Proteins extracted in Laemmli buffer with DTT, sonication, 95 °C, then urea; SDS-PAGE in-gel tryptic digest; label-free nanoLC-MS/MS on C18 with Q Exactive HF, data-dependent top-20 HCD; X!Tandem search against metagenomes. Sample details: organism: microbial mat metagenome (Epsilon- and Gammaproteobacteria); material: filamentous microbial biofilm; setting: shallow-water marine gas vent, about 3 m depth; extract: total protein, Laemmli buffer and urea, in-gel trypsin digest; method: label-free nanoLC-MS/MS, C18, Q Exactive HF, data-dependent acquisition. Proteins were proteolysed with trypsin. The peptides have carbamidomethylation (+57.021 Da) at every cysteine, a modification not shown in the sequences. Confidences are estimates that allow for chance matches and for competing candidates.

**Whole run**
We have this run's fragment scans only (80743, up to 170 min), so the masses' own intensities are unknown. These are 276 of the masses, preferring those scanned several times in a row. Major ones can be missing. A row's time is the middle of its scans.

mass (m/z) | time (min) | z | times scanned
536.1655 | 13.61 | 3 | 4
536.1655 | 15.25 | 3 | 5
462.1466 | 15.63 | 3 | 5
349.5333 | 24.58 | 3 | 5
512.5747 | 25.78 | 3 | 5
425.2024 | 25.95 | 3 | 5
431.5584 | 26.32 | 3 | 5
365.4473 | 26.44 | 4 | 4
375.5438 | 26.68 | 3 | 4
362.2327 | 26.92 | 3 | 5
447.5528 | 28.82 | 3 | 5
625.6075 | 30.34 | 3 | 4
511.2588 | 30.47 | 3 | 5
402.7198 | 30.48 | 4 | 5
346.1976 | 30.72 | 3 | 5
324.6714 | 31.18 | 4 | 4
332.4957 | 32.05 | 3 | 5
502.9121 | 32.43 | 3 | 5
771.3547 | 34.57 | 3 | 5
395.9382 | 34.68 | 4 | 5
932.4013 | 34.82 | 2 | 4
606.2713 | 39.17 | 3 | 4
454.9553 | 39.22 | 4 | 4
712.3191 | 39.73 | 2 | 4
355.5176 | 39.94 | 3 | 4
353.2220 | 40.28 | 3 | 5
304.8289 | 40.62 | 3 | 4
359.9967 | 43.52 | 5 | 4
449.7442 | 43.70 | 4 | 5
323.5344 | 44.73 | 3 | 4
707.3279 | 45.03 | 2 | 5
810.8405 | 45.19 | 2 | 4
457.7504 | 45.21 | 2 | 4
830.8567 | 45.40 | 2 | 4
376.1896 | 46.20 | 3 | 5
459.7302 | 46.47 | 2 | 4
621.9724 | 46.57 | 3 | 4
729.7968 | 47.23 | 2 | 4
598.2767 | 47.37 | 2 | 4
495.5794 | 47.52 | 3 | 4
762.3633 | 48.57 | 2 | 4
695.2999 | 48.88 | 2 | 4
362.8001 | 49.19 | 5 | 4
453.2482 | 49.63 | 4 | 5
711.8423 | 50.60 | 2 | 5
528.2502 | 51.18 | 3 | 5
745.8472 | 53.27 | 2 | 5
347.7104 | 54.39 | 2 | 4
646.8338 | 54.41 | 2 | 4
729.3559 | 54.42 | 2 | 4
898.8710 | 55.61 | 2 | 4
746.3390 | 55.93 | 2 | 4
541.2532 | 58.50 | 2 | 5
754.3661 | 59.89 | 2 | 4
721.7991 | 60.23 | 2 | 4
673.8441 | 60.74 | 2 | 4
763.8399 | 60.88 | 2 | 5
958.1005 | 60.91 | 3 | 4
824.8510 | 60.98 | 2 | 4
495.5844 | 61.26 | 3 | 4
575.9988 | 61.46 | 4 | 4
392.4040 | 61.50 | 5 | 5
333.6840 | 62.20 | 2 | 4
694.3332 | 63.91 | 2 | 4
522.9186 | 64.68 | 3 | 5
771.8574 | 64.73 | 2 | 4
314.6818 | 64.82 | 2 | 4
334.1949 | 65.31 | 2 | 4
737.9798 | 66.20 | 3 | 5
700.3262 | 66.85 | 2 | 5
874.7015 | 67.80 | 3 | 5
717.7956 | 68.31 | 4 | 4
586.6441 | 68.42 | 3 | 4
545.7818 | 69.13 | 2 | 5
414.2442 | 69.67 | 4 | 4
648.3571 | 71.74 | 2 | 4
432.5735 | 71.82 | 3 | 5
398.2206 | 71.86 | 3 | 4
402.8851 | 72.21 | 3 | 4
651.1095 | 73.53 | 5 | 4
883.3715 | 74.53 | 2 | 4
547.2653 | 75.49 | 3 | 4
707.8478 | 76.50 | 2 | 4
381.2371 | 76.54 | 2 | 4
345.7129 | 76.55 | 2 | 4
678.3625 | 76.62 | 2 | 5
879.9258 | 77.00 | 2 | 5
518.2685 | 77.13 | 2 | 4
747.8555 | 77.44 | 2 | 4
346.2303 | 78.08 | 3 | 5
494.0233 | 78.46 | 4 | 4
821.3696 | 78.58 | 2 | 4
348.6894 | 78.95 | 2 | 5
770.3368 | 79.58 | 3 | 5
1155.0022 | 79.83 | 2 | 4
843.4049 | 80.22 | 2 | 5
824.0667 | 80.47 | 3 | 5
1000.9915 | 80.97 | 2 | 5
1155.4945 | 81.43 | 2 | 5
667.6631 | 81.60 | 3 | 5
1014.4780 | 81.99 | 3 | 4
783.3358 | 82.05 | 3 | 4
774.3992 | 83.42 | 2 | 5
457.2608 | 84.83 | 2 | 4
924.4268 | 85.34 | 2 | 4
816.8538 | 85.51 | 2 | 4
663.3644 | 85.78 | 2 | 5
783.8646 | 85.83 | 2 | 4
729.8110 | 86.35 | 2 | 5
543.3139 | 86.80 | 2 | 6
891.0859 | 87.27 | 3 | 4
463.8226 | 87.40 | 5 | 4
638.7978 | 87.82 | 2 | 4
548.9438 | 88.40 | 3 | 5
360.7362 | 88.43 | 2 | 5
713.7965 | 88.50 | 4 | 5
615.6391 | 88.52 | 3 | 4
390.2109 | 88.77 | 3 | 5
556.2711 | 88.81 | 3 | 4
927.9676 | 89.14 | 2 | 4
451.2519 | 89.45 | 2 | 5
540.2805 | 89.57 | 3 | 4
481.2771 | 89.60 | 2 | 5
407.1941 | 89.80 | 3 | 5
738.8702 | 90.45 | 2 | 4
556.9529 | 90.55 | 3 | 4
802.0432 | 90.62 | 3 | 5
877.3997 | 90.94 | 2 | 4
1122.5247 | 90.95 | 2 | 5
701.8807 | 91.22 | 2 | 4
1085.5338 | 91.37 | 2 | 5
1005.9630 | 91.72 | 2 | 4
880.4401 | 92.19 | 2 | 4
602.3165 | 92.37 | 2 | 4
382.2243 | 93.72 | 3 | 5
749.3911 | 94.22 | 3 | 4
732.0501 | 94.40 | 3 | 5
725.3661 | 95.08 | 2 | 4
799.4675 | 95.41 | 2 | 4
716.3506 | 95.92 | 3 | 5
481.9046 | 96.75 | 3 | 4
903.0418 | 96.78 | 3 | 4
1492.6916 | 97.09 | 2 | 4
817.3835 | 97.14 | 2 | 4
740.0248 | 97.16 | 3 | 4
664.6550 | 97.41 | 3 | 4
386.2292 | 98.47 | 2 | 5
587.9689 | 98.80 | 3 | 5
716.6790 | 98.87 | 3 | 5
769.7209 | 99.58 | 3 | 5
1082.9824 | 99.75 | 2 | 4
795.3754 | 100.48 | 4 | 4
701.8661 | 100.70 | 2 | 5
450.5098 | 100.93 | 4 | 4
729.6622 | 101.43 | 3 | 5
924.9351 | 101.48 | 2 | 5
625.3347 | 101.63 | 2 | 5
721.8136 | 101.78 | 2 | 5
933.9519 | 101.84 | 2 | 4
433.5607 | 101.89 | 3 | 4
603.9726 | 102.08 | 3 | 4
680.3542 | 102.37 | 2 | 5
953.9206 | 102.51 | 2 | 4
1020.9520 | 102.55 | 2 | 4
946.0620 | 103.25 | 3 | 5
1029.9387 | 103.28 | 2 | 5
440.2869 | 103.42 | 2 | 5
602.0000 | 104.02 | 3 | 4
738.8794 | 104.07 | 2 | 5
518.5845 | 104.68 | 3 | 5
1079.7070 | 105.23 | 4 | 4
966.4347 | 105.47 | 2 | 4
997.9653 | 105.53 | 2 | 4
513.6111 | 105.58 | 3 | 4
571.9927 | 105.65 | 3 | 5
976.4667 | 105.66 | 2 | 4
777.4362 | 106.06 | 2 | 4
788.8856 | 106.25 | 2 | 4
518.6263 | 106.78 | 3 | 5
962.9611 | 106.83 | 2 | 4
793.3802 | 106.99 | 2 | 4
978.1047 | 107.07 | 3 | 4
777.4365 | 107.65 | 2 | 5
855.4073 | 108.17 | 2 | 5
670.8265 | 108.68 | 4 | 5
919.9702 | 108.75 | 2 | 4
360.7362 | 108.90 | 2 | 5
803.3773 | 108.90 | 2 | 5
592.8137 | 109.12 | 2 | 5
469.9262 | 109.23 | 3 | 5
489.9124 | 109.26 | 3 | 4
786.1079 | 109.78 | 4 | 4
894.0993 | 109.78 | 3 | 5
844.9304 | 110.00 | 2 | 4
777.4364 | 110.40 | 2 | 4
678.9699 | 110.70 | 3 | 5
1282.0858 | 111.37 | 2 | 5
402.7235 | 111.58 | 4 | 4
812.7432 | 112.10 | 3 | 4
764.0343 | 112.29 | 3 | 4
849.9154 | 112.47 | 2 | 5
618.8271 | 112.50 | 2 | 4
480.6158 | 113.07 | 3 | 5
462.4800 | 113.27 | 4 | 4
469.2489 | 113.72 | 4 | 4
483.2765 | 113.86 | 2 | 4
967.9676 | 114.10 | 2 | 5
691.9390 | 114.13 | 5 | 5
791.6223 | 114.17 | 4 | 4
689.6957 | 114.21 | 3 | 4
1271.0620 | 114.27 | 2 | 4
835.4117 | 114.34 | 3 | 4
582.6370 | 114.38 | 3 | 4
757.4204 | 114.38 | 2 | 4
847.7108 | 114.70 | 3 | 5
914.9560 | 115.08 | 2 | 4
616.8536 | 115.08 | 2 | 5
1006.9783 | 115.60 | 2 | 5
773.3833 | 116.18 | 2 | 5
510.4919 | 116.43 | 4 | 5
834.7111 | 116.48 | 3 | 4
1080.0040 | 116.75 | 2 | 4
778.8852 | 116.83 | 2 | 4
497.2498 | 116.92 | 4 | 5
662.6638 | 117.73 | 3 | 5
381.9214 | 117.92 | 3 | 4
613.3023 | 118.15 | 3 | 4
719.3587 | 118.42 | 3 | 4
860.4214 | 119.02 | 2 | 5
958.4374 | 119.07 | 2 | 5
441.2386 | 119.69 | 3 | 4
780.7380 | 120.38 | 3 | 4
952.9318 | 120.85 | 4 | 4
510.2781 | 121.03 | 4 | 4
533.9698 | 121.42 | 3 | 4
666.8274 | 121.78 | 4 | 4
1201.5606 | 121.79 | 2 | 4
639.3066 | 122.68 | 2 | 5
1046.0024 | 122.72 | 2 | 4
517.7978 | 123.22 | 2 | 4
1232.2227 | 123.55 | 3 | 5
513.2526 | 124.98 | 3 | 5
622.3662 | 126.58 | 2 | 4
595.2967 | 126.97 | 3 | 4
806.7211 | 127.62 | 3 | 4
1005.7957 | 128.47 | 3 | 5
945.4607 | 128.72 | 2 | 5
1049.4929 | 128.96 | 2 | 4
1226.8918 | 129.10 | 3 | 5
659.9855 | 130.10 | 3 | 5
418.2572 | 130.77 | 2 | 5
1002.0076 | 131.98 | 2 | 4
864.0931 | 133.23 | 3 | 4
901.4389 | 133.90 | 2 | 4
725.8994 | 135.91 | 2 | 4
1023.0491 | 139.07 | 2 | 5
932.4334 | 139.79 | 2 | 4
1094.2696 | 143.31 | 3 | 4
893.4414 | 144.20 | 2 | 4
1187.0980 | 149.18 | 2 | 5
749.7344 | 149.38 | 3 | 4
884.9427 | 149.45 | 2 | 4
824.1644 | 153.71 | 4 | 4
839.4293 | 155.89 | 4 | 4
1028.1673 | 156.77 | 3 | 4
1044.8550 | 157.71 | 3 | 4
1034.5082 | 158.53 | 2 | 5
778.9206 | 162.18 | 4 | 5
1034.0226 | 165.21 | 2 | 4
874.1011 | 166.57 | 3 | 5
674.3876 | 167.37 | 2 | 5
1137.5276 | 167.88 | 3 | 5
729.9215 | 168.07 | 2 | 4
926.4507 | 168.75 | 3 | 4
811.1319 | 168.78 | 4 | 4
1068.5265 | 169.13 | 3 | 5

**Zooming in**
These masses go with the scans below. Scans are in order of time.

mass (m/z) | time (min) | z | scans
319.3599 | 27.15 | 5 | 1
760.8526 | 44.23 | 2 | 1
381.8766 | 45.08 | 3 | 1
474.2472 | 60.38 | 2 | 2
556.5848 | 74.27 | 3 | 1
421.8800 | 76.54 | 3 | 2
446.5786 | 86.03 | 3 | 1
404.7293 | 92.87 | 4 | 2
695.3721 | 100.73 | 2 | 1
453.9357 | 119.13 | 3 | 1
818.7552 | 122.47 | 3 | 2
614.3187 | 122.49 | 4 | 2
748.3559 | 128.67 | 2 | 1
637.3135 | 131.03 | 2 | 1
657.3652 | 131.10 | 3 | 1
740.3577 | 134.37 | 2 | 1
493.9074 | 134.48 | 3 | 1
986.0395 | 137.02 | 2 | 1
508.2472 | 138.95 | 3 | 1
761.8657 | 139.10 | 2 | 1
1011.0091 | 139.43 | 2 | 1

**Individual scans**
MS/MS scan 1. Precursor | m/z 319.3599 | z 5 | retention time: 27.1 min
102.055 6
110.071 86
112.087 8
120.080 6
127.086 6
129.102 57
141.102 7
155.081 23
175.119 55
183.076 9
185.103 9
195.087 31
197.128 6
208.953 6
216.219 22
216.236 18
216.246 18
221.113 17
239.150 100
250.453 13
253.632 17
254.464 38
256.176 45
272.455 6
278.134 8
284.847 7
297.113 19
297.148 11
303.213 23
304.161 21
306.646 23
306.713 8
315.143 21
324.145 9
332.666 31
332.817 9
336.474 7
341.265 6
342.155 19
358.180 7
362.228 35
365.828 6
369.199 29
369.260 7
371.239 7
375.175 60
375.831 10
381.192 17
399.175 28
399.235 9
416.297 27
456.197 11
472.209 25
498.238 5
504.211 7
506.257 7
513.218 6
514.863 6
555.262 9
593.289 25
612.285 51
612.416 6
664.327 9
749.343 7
Fragment ions: no ion series assigned
Suggested sequence: no confident match

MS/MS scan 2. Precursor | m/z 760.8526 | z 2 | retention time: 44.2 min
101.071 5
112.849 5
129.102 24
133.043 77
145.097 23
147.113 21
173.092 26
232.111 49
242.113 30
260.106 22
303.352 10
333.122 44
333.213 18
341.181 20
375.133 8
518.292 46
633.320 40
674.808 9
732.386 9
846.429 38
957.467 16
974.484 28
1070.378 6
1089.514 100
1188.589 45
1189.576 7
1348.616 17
Fragment ions: imm. Q at 101.071, y1-H2O at 129.102, imm. C(cam) at 133.043, a2 at 145.097, y1 at 147.113, b2 at 173.092, CV-CO internal at 232.111, CV internal at 260.106, b3 at 333.122, y3 at 333.213, CVD internal at 375.133, y5 at 518.292, y6 at 633.320, y12 2+ at 674.808, y7 at 732.386, y8 at 846.429, y9-NH3 at 957.467, y9 at 974.484, y10 at 1089.514, y11 at 1188.589, y12 at 1348.616
Suggested sequence: TACVDQNVDGQSVK, high

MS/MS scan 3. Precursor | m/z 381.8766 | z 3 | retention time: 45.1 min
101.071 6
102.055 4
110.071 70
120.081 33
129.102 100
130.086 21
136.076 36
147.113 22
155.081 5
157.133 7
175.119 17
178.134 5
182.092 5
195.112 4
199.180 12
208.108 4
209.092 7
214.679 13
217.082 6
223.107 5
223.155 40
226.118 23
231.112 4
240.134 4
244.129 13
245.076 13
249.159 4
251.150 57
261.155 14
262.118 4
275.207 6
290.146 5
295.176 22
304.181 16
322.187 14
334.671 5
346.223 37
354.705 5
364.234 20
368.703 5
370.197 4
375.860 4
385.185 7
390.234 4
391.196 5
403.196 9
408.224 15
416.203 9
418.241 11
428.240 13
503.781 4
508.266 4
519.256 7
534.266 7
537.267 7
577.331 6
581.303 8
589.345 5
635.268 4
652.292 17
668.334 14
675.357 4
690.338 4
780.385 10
Fragment ions: imm. E at 102.055, imm. H at 110.071, imm. F at 120.081, y1-H2O at 129.102, y1-NH3 at 130.086, y1 at 147.113, DE-CO internal at 217.082, a2 at 223.155, y2-NH3 at 244.129, DE internal at 245.076, b2 at 251.150, y2 at 261.155, FN internal at 262.118, b5-H2O 2+ at 295.176, b5 2+ at 304.181, b3-H2O at 346.223, b3 at 364.234, b6 2+ at 368.703, y3-NH3 at 391.196, y3 at 408.224, y8 2+ at 503.781, y4-H2O at 519.256, y4 at 537.267, b5-H2O at 589.345, y5-NH3 at 635.268, y5 at 652.292, y6 at 780.385
Suggested sequence: HLIKDEFNK, high

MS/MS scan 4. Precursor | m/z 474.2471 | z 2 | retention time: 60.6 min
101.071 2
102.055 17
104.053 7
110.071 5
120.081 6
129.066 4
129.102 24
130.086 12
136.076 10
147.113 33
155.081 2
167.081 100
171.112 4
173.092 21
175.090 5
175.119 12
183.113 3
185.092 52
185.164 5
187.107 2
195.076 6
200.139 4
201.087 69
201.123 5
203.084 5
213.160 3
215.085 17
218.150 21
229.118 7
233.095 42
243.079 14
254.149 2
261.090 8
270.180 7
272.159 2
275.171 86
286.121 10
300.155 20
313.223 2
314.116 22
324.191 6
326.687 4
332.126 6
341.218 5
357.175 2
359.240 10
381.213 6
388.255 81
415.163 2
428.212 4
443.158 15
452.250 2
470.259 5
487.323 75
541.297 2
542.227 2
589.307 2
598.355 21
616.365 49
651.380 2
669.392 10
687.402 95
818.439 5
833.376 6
Fragment ions: GA-CO internal at 101.071, a1 at 102.055, imm. M at 104.053, GA internal at 129.066, y1-H2O at 129.102, y1-NH3 at 130.086, y1 at 147.113, LG internal at 171.112, AE-CO internal at 173.092, MA-CO internal at 175.090, VL-CO internal at 185.164, y2-H2O at 200.139, AE internal at 201.087, y2-NH3 at 201.123, MA internal at 203.084, VL internal at 213.160, y2 at 218.150, EV internal at 229.118, a2 at 233.095, b2-H2O at 243.079, b2 at 261.090, VLG internal at 270.180, y3 at 275.171, AEV internal at 300.155, b3-H2O at 314.116, b3 at 332.126, VLGA internal at 341.218, y4 at 388.255, b4-H2O at 443.158, y5 at 487.323, b5-H2O at 542.227, y6-H2O at 598.355, y6 at 616.365, y7-H2O at 669.392, y7 at 687.402, y8 at 818.439
Suggested sequence: EMAEVLGAK, high

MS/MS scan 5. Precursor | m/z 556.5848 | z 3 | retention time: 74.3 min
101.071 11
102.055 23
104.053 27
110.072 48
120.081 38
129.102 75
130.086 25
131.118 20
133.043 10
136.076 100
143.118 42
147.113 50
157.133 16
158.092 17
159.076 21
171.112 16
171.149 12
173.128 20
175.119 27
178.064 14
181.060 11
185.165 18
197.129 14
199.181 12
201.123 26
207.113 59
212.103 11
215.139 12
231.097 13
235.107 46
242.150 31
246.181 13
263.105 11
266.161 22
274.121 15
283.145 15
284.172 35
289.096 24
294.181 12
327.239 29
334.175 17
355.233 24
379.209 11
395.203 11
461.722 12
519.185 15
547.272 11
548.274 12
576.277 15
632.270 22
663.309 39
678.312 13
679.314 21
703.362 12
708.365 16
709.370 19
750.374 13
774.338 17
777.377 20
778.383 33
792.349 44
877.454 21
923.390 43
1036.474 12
Fragment ions: imm. Q at 101.071, imm. E at 102.055, imm. M at 104.053, imm. H at 110.072, y1-H2O at 129.102, y1-NH3 at 130.086, imm. C(cam) at 133.043, imm. Y at 136.076, y1 at 147.113, y3 2+ at 207.113, y2-H2O at 266.161, b2 at 274.121, y2 at 284.172, y3-H2O at 395.203, CQTE internal at 519.185, y4 at 576.277, b5 at 632.270, y5 at 663.309, y6-H2O at 774.338, y6 at 792.349, y7 at 923.390, y8 at 1036.474
Suggested sequence: ICQTEIMESYEHK, high
Probably co-isolated: AYVVMGEDVK/2 at m/z 555.78, with b2 at 235.107, y2 at 246.181, b3 at 334.175, y5 at 547.272, y6 at 678.312, y7 at 777.377

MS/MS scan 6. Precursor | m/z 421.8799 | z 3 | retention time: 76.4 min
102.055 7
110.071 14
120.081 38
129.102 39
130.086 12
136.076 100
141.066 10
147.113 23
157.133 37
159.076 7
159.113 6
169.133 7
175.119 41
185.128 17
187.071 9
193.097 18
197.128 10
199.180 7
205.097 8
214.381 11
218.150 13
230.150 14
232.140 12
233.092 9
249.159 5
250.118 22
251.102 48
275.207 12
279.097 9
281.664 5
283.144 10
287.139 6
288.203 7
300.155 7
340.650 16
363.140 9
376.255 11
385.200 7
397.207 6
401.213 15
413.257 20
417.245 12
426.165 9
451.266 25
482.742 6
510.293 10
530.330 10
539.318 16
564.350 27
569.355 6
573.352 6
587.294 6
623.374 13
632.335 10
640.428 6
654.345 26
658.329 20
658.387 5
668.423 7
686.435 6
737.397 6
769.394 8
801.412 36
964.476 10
Fragment ions: imm. F at 120.081, y1-H2O at 129.102, y1-NH3 at 130.086, imm. Y at 136.076, y1 at 147.113, a2 at 157.133, b2 at 185.128, y2 at 275.207, b3 at 300.155, y3 at 376.255, y6 2+ at 401.213, DYF internal at 426.165, y7 2+ at 482.742, y4 at 539.318, y5 at 654.345, y6 at 801.412, y7 at 964.476
Suggested sequence: IADYFDYTKK, high

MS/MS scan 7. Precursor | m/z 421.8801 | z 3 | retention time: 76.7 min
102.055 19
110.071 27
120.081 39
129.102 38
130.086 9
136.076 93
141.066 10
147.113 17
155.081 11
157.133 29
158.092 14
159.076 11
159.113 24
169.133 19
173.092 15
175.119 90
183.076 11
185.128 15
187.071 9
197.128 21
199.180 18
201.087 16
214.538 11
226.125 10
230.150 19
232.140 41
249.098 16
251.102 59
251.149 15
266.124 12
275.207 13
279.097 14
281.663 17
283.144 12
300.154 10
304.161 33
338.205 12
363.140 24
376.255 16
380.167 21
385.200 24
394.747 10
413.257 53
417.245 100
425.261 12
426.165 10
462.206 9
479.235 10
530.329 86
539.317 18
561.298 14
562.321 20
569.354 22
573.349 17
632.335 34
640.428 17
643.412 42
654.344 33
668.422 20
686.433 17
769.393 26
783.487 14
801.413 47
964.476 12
The same precursor as scan 6 and at about the same time. The peaks in common include scan 6's b3, y1, y2, y3, y4, y5, y6 and y7.
Fragment ions: imm. F at 120.081, y1-H2O at 129.102, y1-NH3 at 130.086, imm. Y at 136.076, y1 at 147.113, a2 at 157.133, b2 at 185.128, y2 at 275.207, b3 at 300.154, y3 at 376.255, DYF internal at 426.165, y4 at 539.317, y5 at 654.344, y6 at 801.413, y7 at 964.476
Suggested sequence: IADYFDYTKK, high

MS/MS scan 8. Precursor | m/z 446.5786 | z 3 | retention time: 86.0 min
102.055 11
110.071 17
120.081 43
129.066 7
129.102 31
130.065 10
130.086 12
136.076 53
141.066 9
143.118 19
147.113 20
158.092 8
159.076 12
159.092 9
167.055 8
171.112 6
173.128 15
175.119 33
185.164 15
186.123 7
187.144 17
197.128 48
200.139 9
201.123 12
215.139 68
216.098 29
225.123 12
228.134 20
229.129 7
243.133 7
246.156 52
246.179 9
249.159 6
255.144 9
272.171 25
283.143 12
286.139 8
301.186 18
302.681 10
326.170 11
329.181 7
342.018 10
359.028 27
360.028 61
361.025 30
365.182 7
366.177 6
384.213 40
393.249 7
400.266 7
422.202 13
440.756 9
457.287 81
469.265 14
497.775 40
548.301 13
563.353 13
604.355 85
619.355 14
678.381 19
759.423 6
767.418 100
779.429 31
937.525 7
Fragment ions: a1 at 102.055, imm. F at 120.081, imm. Y at 136.076, TG-H2O internal at 141.066, GI-CO internal at 143.118, y1-NH3 at 158.092, TG internal at 159.076, GI internal at 171.112, y1 at 175.119, GK internal at 186.123, a2 at 215.139, TGG internal at 216.098, b2-H2O at 225.123, GGI internal at 228.134, b2 at 243.133, y2-NH3 at 255.144, y2 at 272.171, y5 2+ at 302.681, b3-H2O at 326.170, LTGG internal at 329.181, y6 2+ at 384.213, y3 at 400.266, y7 2+ at 440.756, y4 at 457.287, y8 2+ at 469.265, y9 2+ at 497.775, y10 2+ at 548.301, y5 at 604.355, y6 at 767.418, y8 at 937.525
Suggested sequence: ELTGGIYFGKPR, high

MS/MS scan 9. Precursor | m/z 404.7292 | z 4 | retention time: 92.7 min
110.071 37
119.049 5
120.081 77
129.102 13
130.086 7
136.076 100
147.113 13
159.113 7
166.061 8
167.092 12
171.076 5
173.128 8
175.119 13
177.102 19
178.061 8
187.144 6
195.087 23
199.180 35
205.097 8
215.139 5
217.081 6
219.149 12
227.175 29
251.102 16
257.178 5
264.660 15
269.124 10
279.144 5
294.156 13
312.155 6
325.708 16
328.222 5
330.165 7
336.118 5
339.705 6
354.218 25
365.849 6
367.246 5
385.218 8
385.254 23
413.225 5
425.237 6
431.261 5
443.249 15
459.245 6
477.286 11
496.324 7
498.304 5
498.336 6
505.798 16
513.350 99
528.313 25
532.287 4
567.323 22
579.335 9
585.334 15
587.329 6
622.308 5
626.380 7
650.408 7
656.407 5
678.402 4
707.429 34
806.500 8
Fragment ions: imm. H at 110.071, imm. F at 120.081, y1-H2O at 129.102, y1-NH3 at 130.086, imm. Y at 136.076, y1 at 147.113, GH-CO internal at 167.092, GF-CO internal at 177.102, LT-CO internal at 187.144, GH internal at 195.087, a2 at 199.180, GF internal at 205.097, LT internal at 215.139, TD internal at 217.081, b2 at 227.175, y4 2+ at 257.178, VGH internal at 294.156, LTD-H2O internal at 312.155, y5 2+ at 325.708, b3 at 328.222, LTD internal at 330.165, DYG internal at 336.118, y6 2+ at 354.218, PLR internal at 367.246, b4-H2O at 425.237, b4 at 443.249, y8 2+ at 477.286, y4-NH3 at 496.324, y9 2+ at 505.798, y4 at 513.350, y10 2+ at 587.329, y5 at 650.408, y6 at 707.429, y7 at 806.500
Suggested sequence: ILTDYGFVGHPLRK, high

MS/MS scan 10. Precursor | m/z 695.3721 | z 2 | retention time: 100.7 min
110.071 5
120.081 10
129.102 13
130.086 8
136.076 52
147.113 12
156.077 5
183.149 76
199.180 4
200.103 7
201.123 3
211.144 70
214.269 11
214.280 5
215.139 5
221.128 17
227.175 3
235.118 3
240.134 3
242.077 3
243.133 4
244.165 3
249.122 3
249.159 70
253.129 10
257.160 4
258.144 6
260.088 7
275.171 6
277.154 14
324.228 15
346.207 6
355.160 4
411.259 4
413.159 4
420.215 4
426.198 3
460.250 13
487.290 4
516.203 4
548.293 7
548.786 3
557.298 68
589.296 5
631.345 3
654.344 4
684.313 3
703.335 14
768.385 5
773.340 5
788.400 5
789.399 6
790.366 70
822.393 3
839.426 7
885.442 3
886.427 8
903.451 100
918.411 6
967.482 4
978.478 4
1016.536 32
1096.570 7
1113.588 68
Fragment ions: y1-H2O at 129.102, y1-NH3 at 130.086, imm. Y at 136.076, y1 at 147.113, LP-CO internal at 183.149, LL-CO internal at 199.180, AQ internal at 200.103, LS internal at 201.123, LP internal at 211.144, LL internal at 227.175, a2 at 249.159, y2-H2O at 257.160, y2-NH3 at 258.144, y2 at 275.171, b2 at 277.154, LPL internal at 324.228, y3 at 346.207, PLLS internal at 411.259, y4 at 460.250, b4 at 487.290, y10-H2O 2+ at 548.293, y10-NH3 2+ at 548.786, y10 2+ at 557.298, y5 at 589.296, PLLSNE internal at 654.344, y6 at 703.335, y7-NH3 at 773.340, y7 at 790.366, y8-H2O at 885.442, y8-NH3 at 886.427, y8 at 903.451, y9 at 1016.536, y10-NH3 at 1096.570, y10 at 1113.588
Suggested sequence: YLPLLSNENAQK, high

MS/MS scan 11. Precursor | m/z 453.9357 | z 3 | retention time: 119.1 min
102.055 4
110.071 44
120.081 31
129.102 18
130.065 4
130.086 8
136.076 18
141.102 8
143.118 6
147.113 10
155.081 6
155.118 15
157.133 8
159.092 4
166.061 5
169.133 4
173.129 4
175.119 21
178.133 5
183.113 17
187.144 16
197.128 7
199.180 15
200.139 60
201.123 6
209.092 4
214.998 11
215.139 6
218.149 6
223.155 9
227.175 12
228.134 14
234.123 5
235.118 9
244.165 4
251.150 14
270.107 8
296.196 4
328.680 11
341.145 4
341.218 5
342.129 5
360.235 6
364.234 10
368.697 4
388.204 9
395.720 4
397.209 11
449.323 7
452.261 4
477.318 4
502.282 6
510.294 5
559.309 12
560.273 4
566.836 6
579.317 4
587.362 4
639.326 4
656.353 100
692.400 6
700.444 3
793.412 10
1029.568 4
Fragment ions: imm. H at 110.071, PG internal at 155.081, PV-CO internal at 169.133, y1 at 175.119, PV internal at 197.128, IL-CO internal at 199.180, a2 at 200.139, LH-CO internal at 223.155, IL internal at 227.175, b2 at 228.134, HP internal at 235.118, LH internal at 251.150, y6 2+ at 328.680, b3 at 341.218, ILH internal at 364.234, y3-NH3 at 388.204, y7 2+ at 397.209, LILH internal at 477.318, y4 at 502.282, y9 2+ at 510.294, y10 2+ at 566.836, y6-NH3 at 639.326, y6 at 656.353, y7 at 793.412
Suggested sequence: NILILHPGPVMR, low; alternatively NILLLHPGPVMR, low
The sequence fits with Ile and with Leu.

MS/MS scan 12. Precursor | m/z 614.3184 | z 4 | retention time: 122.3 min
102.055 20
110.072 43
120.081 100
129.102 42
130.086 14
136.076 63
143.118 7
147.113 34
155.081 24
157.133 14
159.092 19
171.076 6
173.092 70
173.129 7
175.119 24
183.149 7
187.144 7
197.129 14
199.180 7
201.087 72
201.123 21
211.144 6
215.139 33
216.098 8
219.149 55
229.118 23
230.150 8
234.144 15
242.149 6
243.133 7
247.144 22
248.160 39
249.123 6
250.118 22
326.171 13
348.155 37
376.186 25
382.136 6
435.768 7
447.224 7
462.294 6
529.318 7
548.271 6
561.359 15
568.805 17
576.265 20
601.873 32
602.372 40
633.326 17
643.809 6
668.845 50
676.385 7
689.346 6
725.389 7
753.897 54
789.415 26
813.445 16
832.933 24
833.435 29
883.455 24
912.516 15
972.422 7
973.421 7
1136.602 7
Fragment ions: imm. E at 102.055, imm. H at 110.072, imm. F at 120.081, y1-H2O at 129.102, y1-NH3 at 130.086, y1 at 147.113, a2 at 173.092, VT-CO internal at 173.129, IT-CO internal at 187.144, IT-H2O internal at 197.129, b2 at 201.087, VT internal at 201.123, IT internal at 215.139, SAG internal at 216.098, FV-CO internal at 219.149, VE internal at 229.118, y2-H2O at 230.150, AGL internal at 242.149, EI internal at 243.133, FV internal at 247.144, y2 at 248.160, b3 at 348.155, EFV internal at 376.186, b4 at 447.224, y4 at 462.294, a5 at 548.271, y5 at 561.359, y10 2+ at 568.805, b5 at 576.265, y11 2+ at 633.326, y12 2+ at 668.845, y6 at 676.385, b6 at 689.346, y13 2+ at 725.389, y14 2+ at 753.897, y15 2+ at 789.415, y7 at 813.445, y16 2+ at 832.933, y16 2+ iso1 at 833.435, y17 2+ at 883.455, y8 at 912.516, y10 at 1136.602
Suggested sequence: AEFVEITSAGLAESHVHDVTITK, high

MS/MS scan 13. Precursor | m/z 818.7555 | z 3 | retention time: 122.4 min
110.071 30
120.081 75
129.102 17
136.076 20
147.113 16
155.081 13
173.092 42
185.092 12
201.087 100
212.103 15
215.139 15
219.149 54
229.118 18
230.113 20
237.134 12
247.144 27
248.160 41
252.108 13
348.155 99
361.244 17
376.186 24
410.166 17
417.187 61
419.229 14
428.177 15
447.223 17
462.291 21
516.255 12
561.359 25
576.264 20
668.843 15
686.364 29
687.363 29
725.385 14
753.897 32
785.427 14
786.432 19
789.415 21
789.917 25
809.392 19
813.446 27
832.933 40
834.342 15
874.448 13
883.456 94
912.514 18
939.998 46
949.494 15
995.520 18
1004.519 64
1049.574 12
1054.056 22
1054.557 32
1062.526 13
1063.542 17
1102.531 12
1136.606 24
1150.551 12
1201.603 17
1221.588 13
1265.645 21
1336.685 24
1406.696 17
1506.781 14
Same neutral mass as scan 12, in a different charge state and at about the same time. The peaks in common include that scan's y8, y10, y12 2+, y13 2+, y14 2+, y15 2+, y16 2+ and y17 2+.
Fragment ions: imm. H at 110.071, imm. F at 120.081, y1-H2O at 129.102, y1 at 147.113, a2 at 173.092, b2 at 201.087, IT internal at 215.139, FV-CO internal at 219.149, VE internal at 229.118, HV internal at 237.134, FV internal at 247.144, y2 at 248.160, b3 at 348.155, y3 at 361.244, EFV internal at 376.186, a4 at 419.229, b4 at 447.223, y4 at 462.291, y5 at 561.359, b5 at 576.264, y12 2+ at 668.843, y13 2+ at 725.385, y14 2+ at 753.897, y15 2+ at 789.415, y15 2+ iso1 at 789.917, y7 at 813.446, y16 2+ at 832.933, y17-H2O 2+ at 874.448, y17 2+ at 883.456, y8 at 912.514, y18 2+ at 939.998, y19-H2O 2+ at 995.520, y19 2+ at 1004.519, y9 at 1049.574, y20 2+ at 1054.056, y20 2+ iso1 at 1054.557, y10 at 1136.606, y11 at 1265.645, y12 at 1336.685, y14 at 1506.781
Suggested sequence: AEFVEITSAGLAESHVHDVTITK, high

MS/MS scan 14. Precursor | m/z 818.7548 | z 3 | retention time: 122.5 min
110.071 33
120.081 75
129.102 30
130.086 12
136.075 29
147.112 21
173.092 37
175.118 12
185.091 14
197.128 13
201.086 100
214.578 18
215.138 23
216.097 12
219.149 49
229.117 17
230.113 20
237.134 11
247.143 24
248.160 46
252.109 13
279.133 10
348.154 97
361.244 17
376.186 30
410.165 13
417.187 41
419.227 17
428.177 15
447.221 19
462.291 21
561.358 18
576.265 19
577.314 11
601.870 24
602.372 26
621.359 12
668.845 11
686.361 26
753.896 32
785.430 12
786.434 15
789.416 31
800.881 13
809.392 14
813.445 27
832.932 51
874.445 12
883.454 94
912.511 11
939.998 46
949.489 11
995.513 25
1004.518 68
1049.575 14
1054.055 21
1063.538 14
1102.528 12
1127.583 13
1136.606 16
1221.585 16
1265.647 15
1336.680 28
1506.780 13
Same neutral mass as scan 12, at another charge and at about the same time. The peaks in common include that scan's y7, y8, y10, y12 2+, y14 2+, y15 2+, y16 2+ and y17 2+.
Fragment ions: imm. H at 110.071, imm. F at 120.081, y1-H2O at 129.102, y1-NH3 at 130.086, y1 at 147.112, a2 at 173.092, IT-H2O internal at 197.128, b2 at 201.086, IT internal at 215.138, SAG internal at 216.097, FV-CO internal at 219.149, VE internal at 229.117, HV internal at 237.134, FV internal at 247.143, y2 at 248.160, b3 at 348.154, y3 at 361.244, EFV internal at 376.186, a4 at 419.227, b4 at 447.221, y4 at 462.291, y5 at 561.358, b5 at 576.265, y12 2+ at 668.845, y14 2+ at 753.896, y15 2+ at 789.416, y7 at 813.445, y16 2+ at 832.932, y17-H2O 2+ at 874.445, y17 2+ at 883.454, y8 at 912.511, y18 2+ at 939.998, y19-H2O 2+ at 995.513, y19 2+ at 1004.518, y9 at 1049.575, y20 2+ at 1054.055, y21 2+ at 1127.583, y10 at 1136.606, y11 at 1265.647, y12 at 1336.680, y14 at 1506.780
Suggested sequence: AEFVEITSAGLAESHVHDVTITK, high

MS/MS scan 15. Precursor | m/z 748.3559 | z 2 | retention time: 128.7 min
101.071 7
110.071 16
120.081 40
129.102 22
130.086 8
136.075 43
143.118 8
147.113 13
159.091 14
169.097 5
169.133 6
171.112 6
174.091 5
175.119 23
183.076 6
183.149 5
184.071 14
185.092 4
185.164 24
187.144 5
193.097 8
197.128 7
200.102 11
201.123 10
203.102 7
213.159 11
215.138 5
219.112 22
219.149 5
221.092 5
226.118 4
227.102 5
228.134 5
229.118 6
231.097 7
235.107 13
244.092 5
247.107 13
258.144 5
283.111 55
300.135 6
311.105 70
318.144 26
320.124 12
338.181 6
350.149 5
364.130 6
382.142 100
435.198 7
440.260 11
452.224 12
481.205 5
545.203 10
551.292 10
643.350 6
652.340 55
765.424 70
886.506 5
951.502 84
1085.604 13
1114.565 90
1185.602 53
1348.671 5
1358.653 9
Fragment ions: imm. Y at 136.075, imm. W at 159.091, y1 at 175.119, IT-CO internal at 187.144, IT-H2O internal at 197.128, TV internal at 201.123, IT internal at 215.138, YA internal at 235.107, b2-CH4SO at 247.107, a2 at 283.111, b2 at 311.105, b3-CH4SO at 318.144, y2 at 338.181, YW internal at 350.149, b3-H2O at 364.130, b3 at 382.142, y3-NH3 at 435.198, y3 at 452.224, b4-CH4SO at 481.205, b4 at 545.203, y4 at 551.292, y5 at 652.340, y6 at 765.424, y7 at 951.502, y8 at 1114.565, y9 at 1185.602, y10 at 1348.671
Suggested sequence: M[Oxidation]YAYWITVNYR, high

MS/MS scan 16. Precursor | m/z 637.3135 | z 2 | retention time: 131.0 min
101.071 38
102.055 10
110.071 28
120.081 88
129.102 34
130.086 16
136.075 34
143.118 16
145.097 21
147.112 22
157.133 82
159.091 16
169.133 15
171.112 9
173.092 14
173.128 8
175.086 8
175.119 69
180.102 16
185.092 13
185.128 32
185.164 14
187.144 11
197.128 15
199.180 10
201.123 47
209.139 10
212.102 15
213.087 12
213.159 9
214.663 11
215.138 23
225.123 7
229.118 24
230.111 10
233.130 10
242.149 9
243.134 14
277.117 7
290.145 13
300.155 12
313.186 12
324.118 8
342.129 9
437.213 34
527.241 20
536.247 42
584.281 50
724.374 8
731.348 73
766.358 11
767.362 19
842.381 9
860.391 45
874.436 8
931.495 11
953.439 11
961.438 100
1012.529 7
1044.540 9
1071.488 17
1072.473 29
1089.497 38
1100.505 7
Fragment ions: imm. Q at 101.071, imm. F at 120.081, a2 at 157.133, y1 at 175.119, b2 at 185.128, QT-H2O internal at 212.102, QT internal at 230.111, LQ internal at 242.149, Q[Deamidated]F internal at 277.117, y2 at 290.145, b3 at 313.186, y3 at 437.213, y8-H2O 2+ at 536.247, y4 at 584.281, y5 at 731.348, y6-H2O at 842.381, y6 at 860.391, y7 at 961.438, y8-H2O at 1071.488, y8-NH3 at 1072.473, y8 at 1089.497
Suggested sequence: ALQTQ[Deamidated]FFFDR, high

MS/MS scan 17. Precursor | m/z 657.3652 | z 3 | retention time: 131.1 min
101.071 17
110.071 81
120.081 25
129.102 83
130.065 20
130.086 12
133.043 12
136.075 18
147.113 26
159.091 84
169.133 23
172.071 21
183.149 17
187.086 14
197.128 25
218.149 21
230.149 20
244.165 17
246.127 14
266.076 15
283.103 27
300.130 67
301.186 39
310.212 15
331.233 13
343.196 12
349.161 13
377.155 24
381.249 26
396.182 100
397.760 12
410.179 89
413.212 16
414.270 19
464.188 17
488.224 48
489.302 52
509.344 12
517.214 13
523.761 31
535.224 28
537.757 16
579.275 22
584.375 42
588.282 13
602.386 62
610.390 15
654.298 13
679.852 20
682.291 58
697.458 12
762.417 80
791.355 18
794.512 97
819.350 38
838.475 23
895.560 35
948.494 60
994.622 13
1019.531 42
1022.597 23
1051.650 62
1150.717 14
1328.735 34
Fragment ions: imm. Q at 101.071, y1-H2O at 129.102, y1-NH3 at 130.086, imm. C(cam) at 133.043, y1 at 147.113, imm. W at 159.091, PV-CO internal at 169.133, b2 at 172.071, PV internal at 197.128, y2 at 218.149, TK internal at 230.149, b3-NH3 at 283.103, b3 at 300.130, PVI internal at 310.212, y3 at 331.233, QIT internal at 343.196, PVIA internal at 381.249, b4-NH3 at 396.182, b4 at 413.212, y4-H2O at 414.270, y5 at 489.302, y6-H2O at 584.375, y6 at 602.386, y7 at 762.417, b8 at 838.475, y8 at 948.494, y9 at 1019.531, b10 at 1022.597, y12 at 1328.735
Suggested sequence: NGQITKPVIAWCIGTIAK, high

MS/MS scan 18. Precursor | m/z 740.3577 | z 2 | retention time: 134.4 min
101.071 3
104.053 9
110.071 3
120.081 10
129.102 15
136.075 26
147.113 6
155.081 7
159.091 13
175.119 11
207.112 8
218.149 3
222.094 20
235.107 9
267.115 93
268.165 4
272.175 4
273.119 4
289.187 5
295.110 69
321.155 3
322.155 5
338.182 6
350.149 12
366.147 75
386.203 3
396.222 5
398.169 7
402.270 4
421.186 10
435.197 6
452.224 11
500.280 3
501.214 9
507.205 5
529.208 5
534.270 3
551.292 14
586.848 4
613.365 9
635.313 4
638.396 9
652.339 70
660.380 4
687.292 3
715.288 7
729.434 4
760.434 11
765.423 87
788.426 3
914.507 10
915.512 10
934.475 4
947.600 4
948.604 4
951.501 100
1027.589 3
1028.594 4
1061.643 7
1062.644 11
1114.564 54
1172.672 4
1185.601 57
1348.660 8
Relative to scan 15, this peptide measures about 16.00 Da lighter. The peaks in common include that scan's y3, y4, y5, y6, y7, y8, y9 and y10. Shifted by that mass: scan 15's b2 to 295.110, b3 to 366.147, b4 to 529.208.
Fragment ions: imm. M at 104.053, imm. Y at 136.075, imm. W at 159.091, y1 at 175.119, YA-CO internal at 207.112, YA internal at 235.107, a2 at 267.115, b2 at 295.110, y2-NH3 at 321.155, YW-CO internal at 322.155, y2 at 338.182, YW internal at 350.149, b3 at 366.147, YAY internal at 398.169, AYW internal at 421.186, y3-NH3 at 435.197, y3 at 452.224, a4 at 501.214, b4 at 529.208, y4-NH3 at 534.270, y4 at 551.292, y5-NH3 at 635.313, y5 at 652.339, a5 at 687.292, b5 at 715.288, y6 at 765.423, y7-NH3 at 934.475, y7 at 951.501, y8 at 1114.564, y9 at 1185.601, y10 at 1348.660
Suggested sequence: MYAYWITVNYR, high

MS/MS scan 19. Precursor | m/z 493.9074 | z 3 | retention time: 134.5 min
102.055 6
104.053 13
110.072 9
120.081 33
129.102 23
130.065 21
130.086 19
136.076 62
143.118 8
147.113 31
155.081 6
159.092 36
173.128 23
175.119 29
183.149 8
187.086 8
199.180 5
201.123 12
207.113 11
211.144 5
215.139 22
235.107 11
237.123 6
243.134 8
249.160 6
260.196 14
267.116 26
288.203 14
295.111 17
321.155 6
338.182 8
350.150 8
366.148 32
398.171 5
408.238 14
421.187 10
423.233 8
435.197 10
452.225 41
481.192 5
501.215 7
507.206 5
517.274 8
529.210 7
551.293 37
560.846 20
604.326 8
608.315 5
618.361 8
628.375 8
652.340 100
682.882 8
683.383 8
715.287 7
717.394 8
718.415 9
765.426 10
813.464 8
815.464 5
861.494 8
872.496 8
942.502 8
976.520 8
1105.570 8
The same neutral mass as scan 18, in a different charge state and at about the same time. Recurring here: scan 18's b4, b5, y1, y2, y3, y4, y5 and y6.
Fragment ions: imm. M at 104.053, imm. Y at 136.076, imm. W at 159.092, TV-CO internal at 173.128, y1 at 175.119, TV internal at 201.123, YA-CO internal at 207.113, IT internal at 215.139, YA internal at 235.107, a2 at 267.116, b2 at 295.111, y2-NH3 at 321.155, y2 at 338.182, YW internal at 350.150, b3 at 366.148, YAY internal at 398.171, AYW internal at 421.187, y3-NH3 at 435.197, y3 at 452.225, a4 at 501.215, b4 at 529.210, y4 at 551.293, y5 at 652.340, b5 at 715.287, y6 at 765.426
Suggested sequence: MYAYWITVNYR, high

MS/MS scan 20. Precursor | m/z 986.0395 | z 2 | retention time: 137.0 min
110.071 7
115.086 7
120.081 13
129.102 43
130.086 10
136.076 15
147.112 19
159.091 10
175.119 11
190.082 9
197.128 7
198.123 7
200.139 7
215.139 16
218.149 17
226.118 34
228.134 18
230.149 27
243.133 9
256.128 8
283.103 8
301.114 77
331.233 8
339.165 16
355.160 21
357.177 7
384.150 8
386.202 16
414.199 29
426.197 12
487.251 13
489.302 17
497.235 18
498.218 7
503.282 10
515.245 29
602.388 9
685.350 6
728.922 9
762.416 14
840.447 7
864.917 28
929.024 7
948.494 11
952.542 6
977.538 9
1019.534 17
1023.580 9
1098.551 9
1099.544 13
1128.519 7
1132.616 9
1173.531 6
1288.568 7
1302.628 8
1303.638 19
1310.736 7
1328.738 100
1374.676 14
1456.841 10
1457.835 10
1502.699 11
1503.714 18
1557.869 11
Relative to scan 17, this peptide measures about 0.99 Da heavier. The peaks in common include scan 17's y2, y3, y5, y6, y7, y8, y9 and y12. Moved by the same mass: that scan's b3 to 301.114, b4 to 414.199, b10 to 1023.580.
Fragment ions: y1-H2O at 129.102, y1-NH3 at 130.086, y1 at 147.112, imm. W at 159.091, PV internal at 197.128, y2-H2O at 200.139, IT internal at 215.139, y2 at 218.149, TK internal at 230.149, b3-H2O at 283.103, b3 at 301.114, y3 at 331.233, a4 at 386.202, b4 at 414.199, a5 at 487.251, y5 at 489.302, b5-H2O at 497.235, b5-NH3 at 498.218, b5 at 515.245, y6 at 602.388, b12 2+ at 685.350, y13 2+ at 728.922, y7 at 762.416, y8 at 948.494, b9 at 952.542, y9 at 1019.534, b10 at 1023.580, y10 at 1132.616, y12-H2O at 1310.736, y12 at 1328.738, y13 at 1456.841, y13 iso1 at 1457.835, y14 at 1557.869
Suggested sequence: N[Deamidated]GQITKPVIAWCIGTIAK, medium; alternatively NGQ[Deamidated]ITKPVIAWCIGTIAK, very low
These differ only in where the modification sits.

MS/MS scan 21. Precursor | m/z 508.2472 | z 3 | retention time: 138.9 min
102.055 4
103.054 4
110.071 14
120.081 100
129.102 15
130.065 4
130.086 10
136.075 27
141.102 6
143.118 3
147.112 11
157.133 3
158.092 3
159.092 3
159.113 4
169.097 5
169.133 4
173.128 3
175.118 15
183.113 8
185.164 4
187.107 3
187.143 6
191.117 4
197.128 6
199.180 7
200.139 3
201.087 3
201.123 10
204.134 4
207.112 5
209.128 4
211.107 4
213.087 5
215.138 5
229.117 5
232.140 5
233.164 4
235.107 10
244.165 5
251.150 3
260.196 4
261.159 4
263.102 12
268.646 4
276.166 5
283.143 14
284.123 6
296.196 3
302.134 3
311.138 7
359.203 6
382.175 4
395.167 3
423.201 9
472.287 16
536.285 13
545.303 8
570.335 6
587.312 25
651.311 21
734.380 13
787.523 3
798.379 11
Fragment ions: imm. E at 102.055, imm. F at 120.081, imm. Y at 136.075, y1-NH3 at 158.092, y1 at 175.118, TL-CO internal at 187.143, TL-H2O internal at 197.128, AE internal at 201.087, DL-CO internal at 201.123, YA-CO internal at 207.112, TL internal at 215.138, DL internal at 229.117, LF-CO internal at 233.164, YA internal at 235.107, LF internal at 261.159, FD internal at 263.102, y4 2+ at 268.646, y2 at 276.166, a2 at 283.143, AET-H2O internal at 284.123, AET internal at 302.134, b2 at 311.138, y3-CH4SO at 359.203, b3 at 382.175, y3 at 423.201, y4-CH4SO at 472.287, y4 at 536.285, y5-CH4SO at 587.312, y5 at 651.311, y6-CH4SO at 734.380, y6 at 798.379
Suggested sequence: FYAETLFDLM[Oxidation]TR, high

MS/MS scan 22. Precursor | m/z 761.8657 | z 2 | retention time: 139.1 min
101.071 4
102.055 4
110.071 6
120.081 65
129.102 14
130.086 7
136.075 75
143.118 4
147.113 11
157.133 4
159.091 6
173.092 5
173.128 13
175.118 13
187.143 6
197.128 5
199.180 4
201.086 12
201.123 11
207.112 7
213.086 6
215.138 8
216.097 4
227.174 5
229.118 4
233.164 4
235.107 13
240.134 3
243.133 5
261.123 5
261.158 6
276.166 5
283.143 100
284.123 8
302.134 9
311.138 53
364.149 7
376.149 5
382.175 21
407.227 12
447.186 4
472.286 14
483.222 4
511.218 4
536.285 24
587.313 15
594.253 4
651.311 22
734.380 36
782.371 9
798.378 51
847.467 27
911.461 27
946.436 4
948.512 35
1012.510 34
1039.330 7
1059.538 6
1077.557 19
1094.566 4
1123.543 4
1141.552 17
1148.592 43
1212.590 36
The same neutral mass as scan 21, at another charge and at about the same time. Recurring here: that scan's b2, b3, y1, y2, y4, y5 and y6.
Fragment ions: imm. E at 102.055, imm. F at 120.081, imm. Y at 136.075, AE-CO internal at 173.092, y1 at 175.118, TL-CO internal at 187.143, TL-H2O internal at 197.128, AE internal at 201.086, DL-CO internal at 201.123, YA-CO internal at 207.112, TL internal at 215.138, DL internal at 229.118, LF-CO internal at 233.164, YA internal at 235.107, LF internal at 261.158, y2 at 276.166, a2 at 283.143, AET-H2O internal at 284.123, AET internal at 302.134, b2 at 311.138, YAE internal at 364.149, b3 at 382.175, y4-CH4SO at 472.286, a4 at 483.222, b4 at 511.218, y4 at 536.285, y5-CH4SO at 587.313, b5-H2O at 594.253, y5 at 651.311, y6-CH4SO at 734.380, y6 at 798.378, y7-CH4SO at 847.467, y7 at 911.461, y8-CH4SO at 948.512, y8 at 1012.510, y9-CH4SO at 1077.557, y9-H2O at 1123.543, y9 at 1141.552, y10-CH4SO at 1148.592, y10 at 1212.590
Suggested sequence: FYAETLFDLM[Oxidation]TR, high

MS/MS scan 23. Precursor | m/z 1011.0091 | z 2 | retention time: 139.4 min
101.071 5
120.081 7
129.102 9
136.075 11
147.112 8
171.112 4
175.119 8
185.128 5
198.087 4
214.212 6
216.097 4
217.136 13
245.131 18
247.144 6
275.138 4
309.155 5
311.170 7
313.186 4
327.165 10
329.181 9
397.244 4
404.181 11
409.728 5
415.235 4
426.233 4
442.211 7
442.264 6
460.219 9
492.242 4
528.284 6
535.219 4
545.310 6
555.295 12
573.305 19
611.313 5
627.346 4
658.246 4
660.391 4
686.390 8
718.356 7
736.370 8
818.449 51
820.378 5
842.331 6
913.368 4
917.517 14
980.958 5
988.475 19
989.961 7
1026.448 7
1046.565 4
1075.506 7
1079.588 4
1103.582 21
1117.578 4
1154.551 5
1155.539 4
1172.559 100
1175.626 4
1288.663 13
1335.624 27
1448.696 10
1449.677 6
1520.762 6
Fragment ions: y1-H2O at 129.102, imm. Y at 136.075, y1 at 147.112, IG internal at 171.112, AL internal at 185.128, GSA-H2O internal at 198.087, GSA internal at 216.097, a2 at 217.136, b2 at 245.131, IGSA internal at 329.181, b4 at 415.235, a6 at 545.310, b6-H2O at 555.295, b6 at 573.305, PANMED internal at 658.246, b7 at 686.390, y7 at 820.378, y9 at 988.475, y10 at 1075.506, y11-H2O at 1154.551, y11-NH3 at 1155.539, y11 at 1172.559, y12 at 1335.624, y13 at 1448.696
Suggested sequence: MLIGSALYPSPANMEDAIK, high

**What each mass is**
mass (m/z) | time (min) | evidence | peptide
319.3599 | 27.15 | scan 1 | unassigned
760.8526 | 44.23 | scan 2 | TACVDQNVDGQSVK
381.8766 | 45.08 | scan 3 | HLIKDEFNK
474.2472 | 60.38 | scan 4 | EMAEVLGAK
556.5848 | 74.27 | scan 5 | ICQTEIMESYEHK
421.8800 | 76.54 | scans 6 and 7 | IADYFDYTKK
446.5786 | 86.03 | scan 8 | ELTGGIYFGKPR
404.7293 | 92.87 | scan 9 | ILTDYGFVGHPLRK
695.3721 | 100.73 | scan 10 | YLPLLSNENAQK
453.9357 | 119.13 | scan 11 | NILILHPGPVMR (I or L uncertain)
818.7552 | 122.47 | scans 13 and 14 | AEFVEITSAGLAESHVHDVTITK
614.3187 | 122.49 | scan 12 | AEFVEITSAGLAESHVHDVTITK
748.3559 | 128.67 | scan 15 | M[Oxidation]YAYWITVNYR
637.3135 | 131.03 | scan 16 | ALQTQ[Deamidated]FFFDR
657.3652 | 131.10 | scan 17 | NGQITKPVIAWCIGTIAK
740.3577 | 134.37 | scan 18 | MYAYWITVNYR
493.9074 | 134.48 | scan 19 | MYAYWITVNYR
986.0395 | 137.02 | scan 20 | N[Deamidated]GQITKPVIAWCIGTIAK (site uncertain)
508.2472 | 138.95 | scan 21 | FYAETLFDLM[Oxidation]TR
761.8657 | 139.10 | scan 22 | FYAETLFDLM[Oxidation]TR
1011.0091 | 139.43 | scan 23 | MLIGSALYPSPANMEDAIK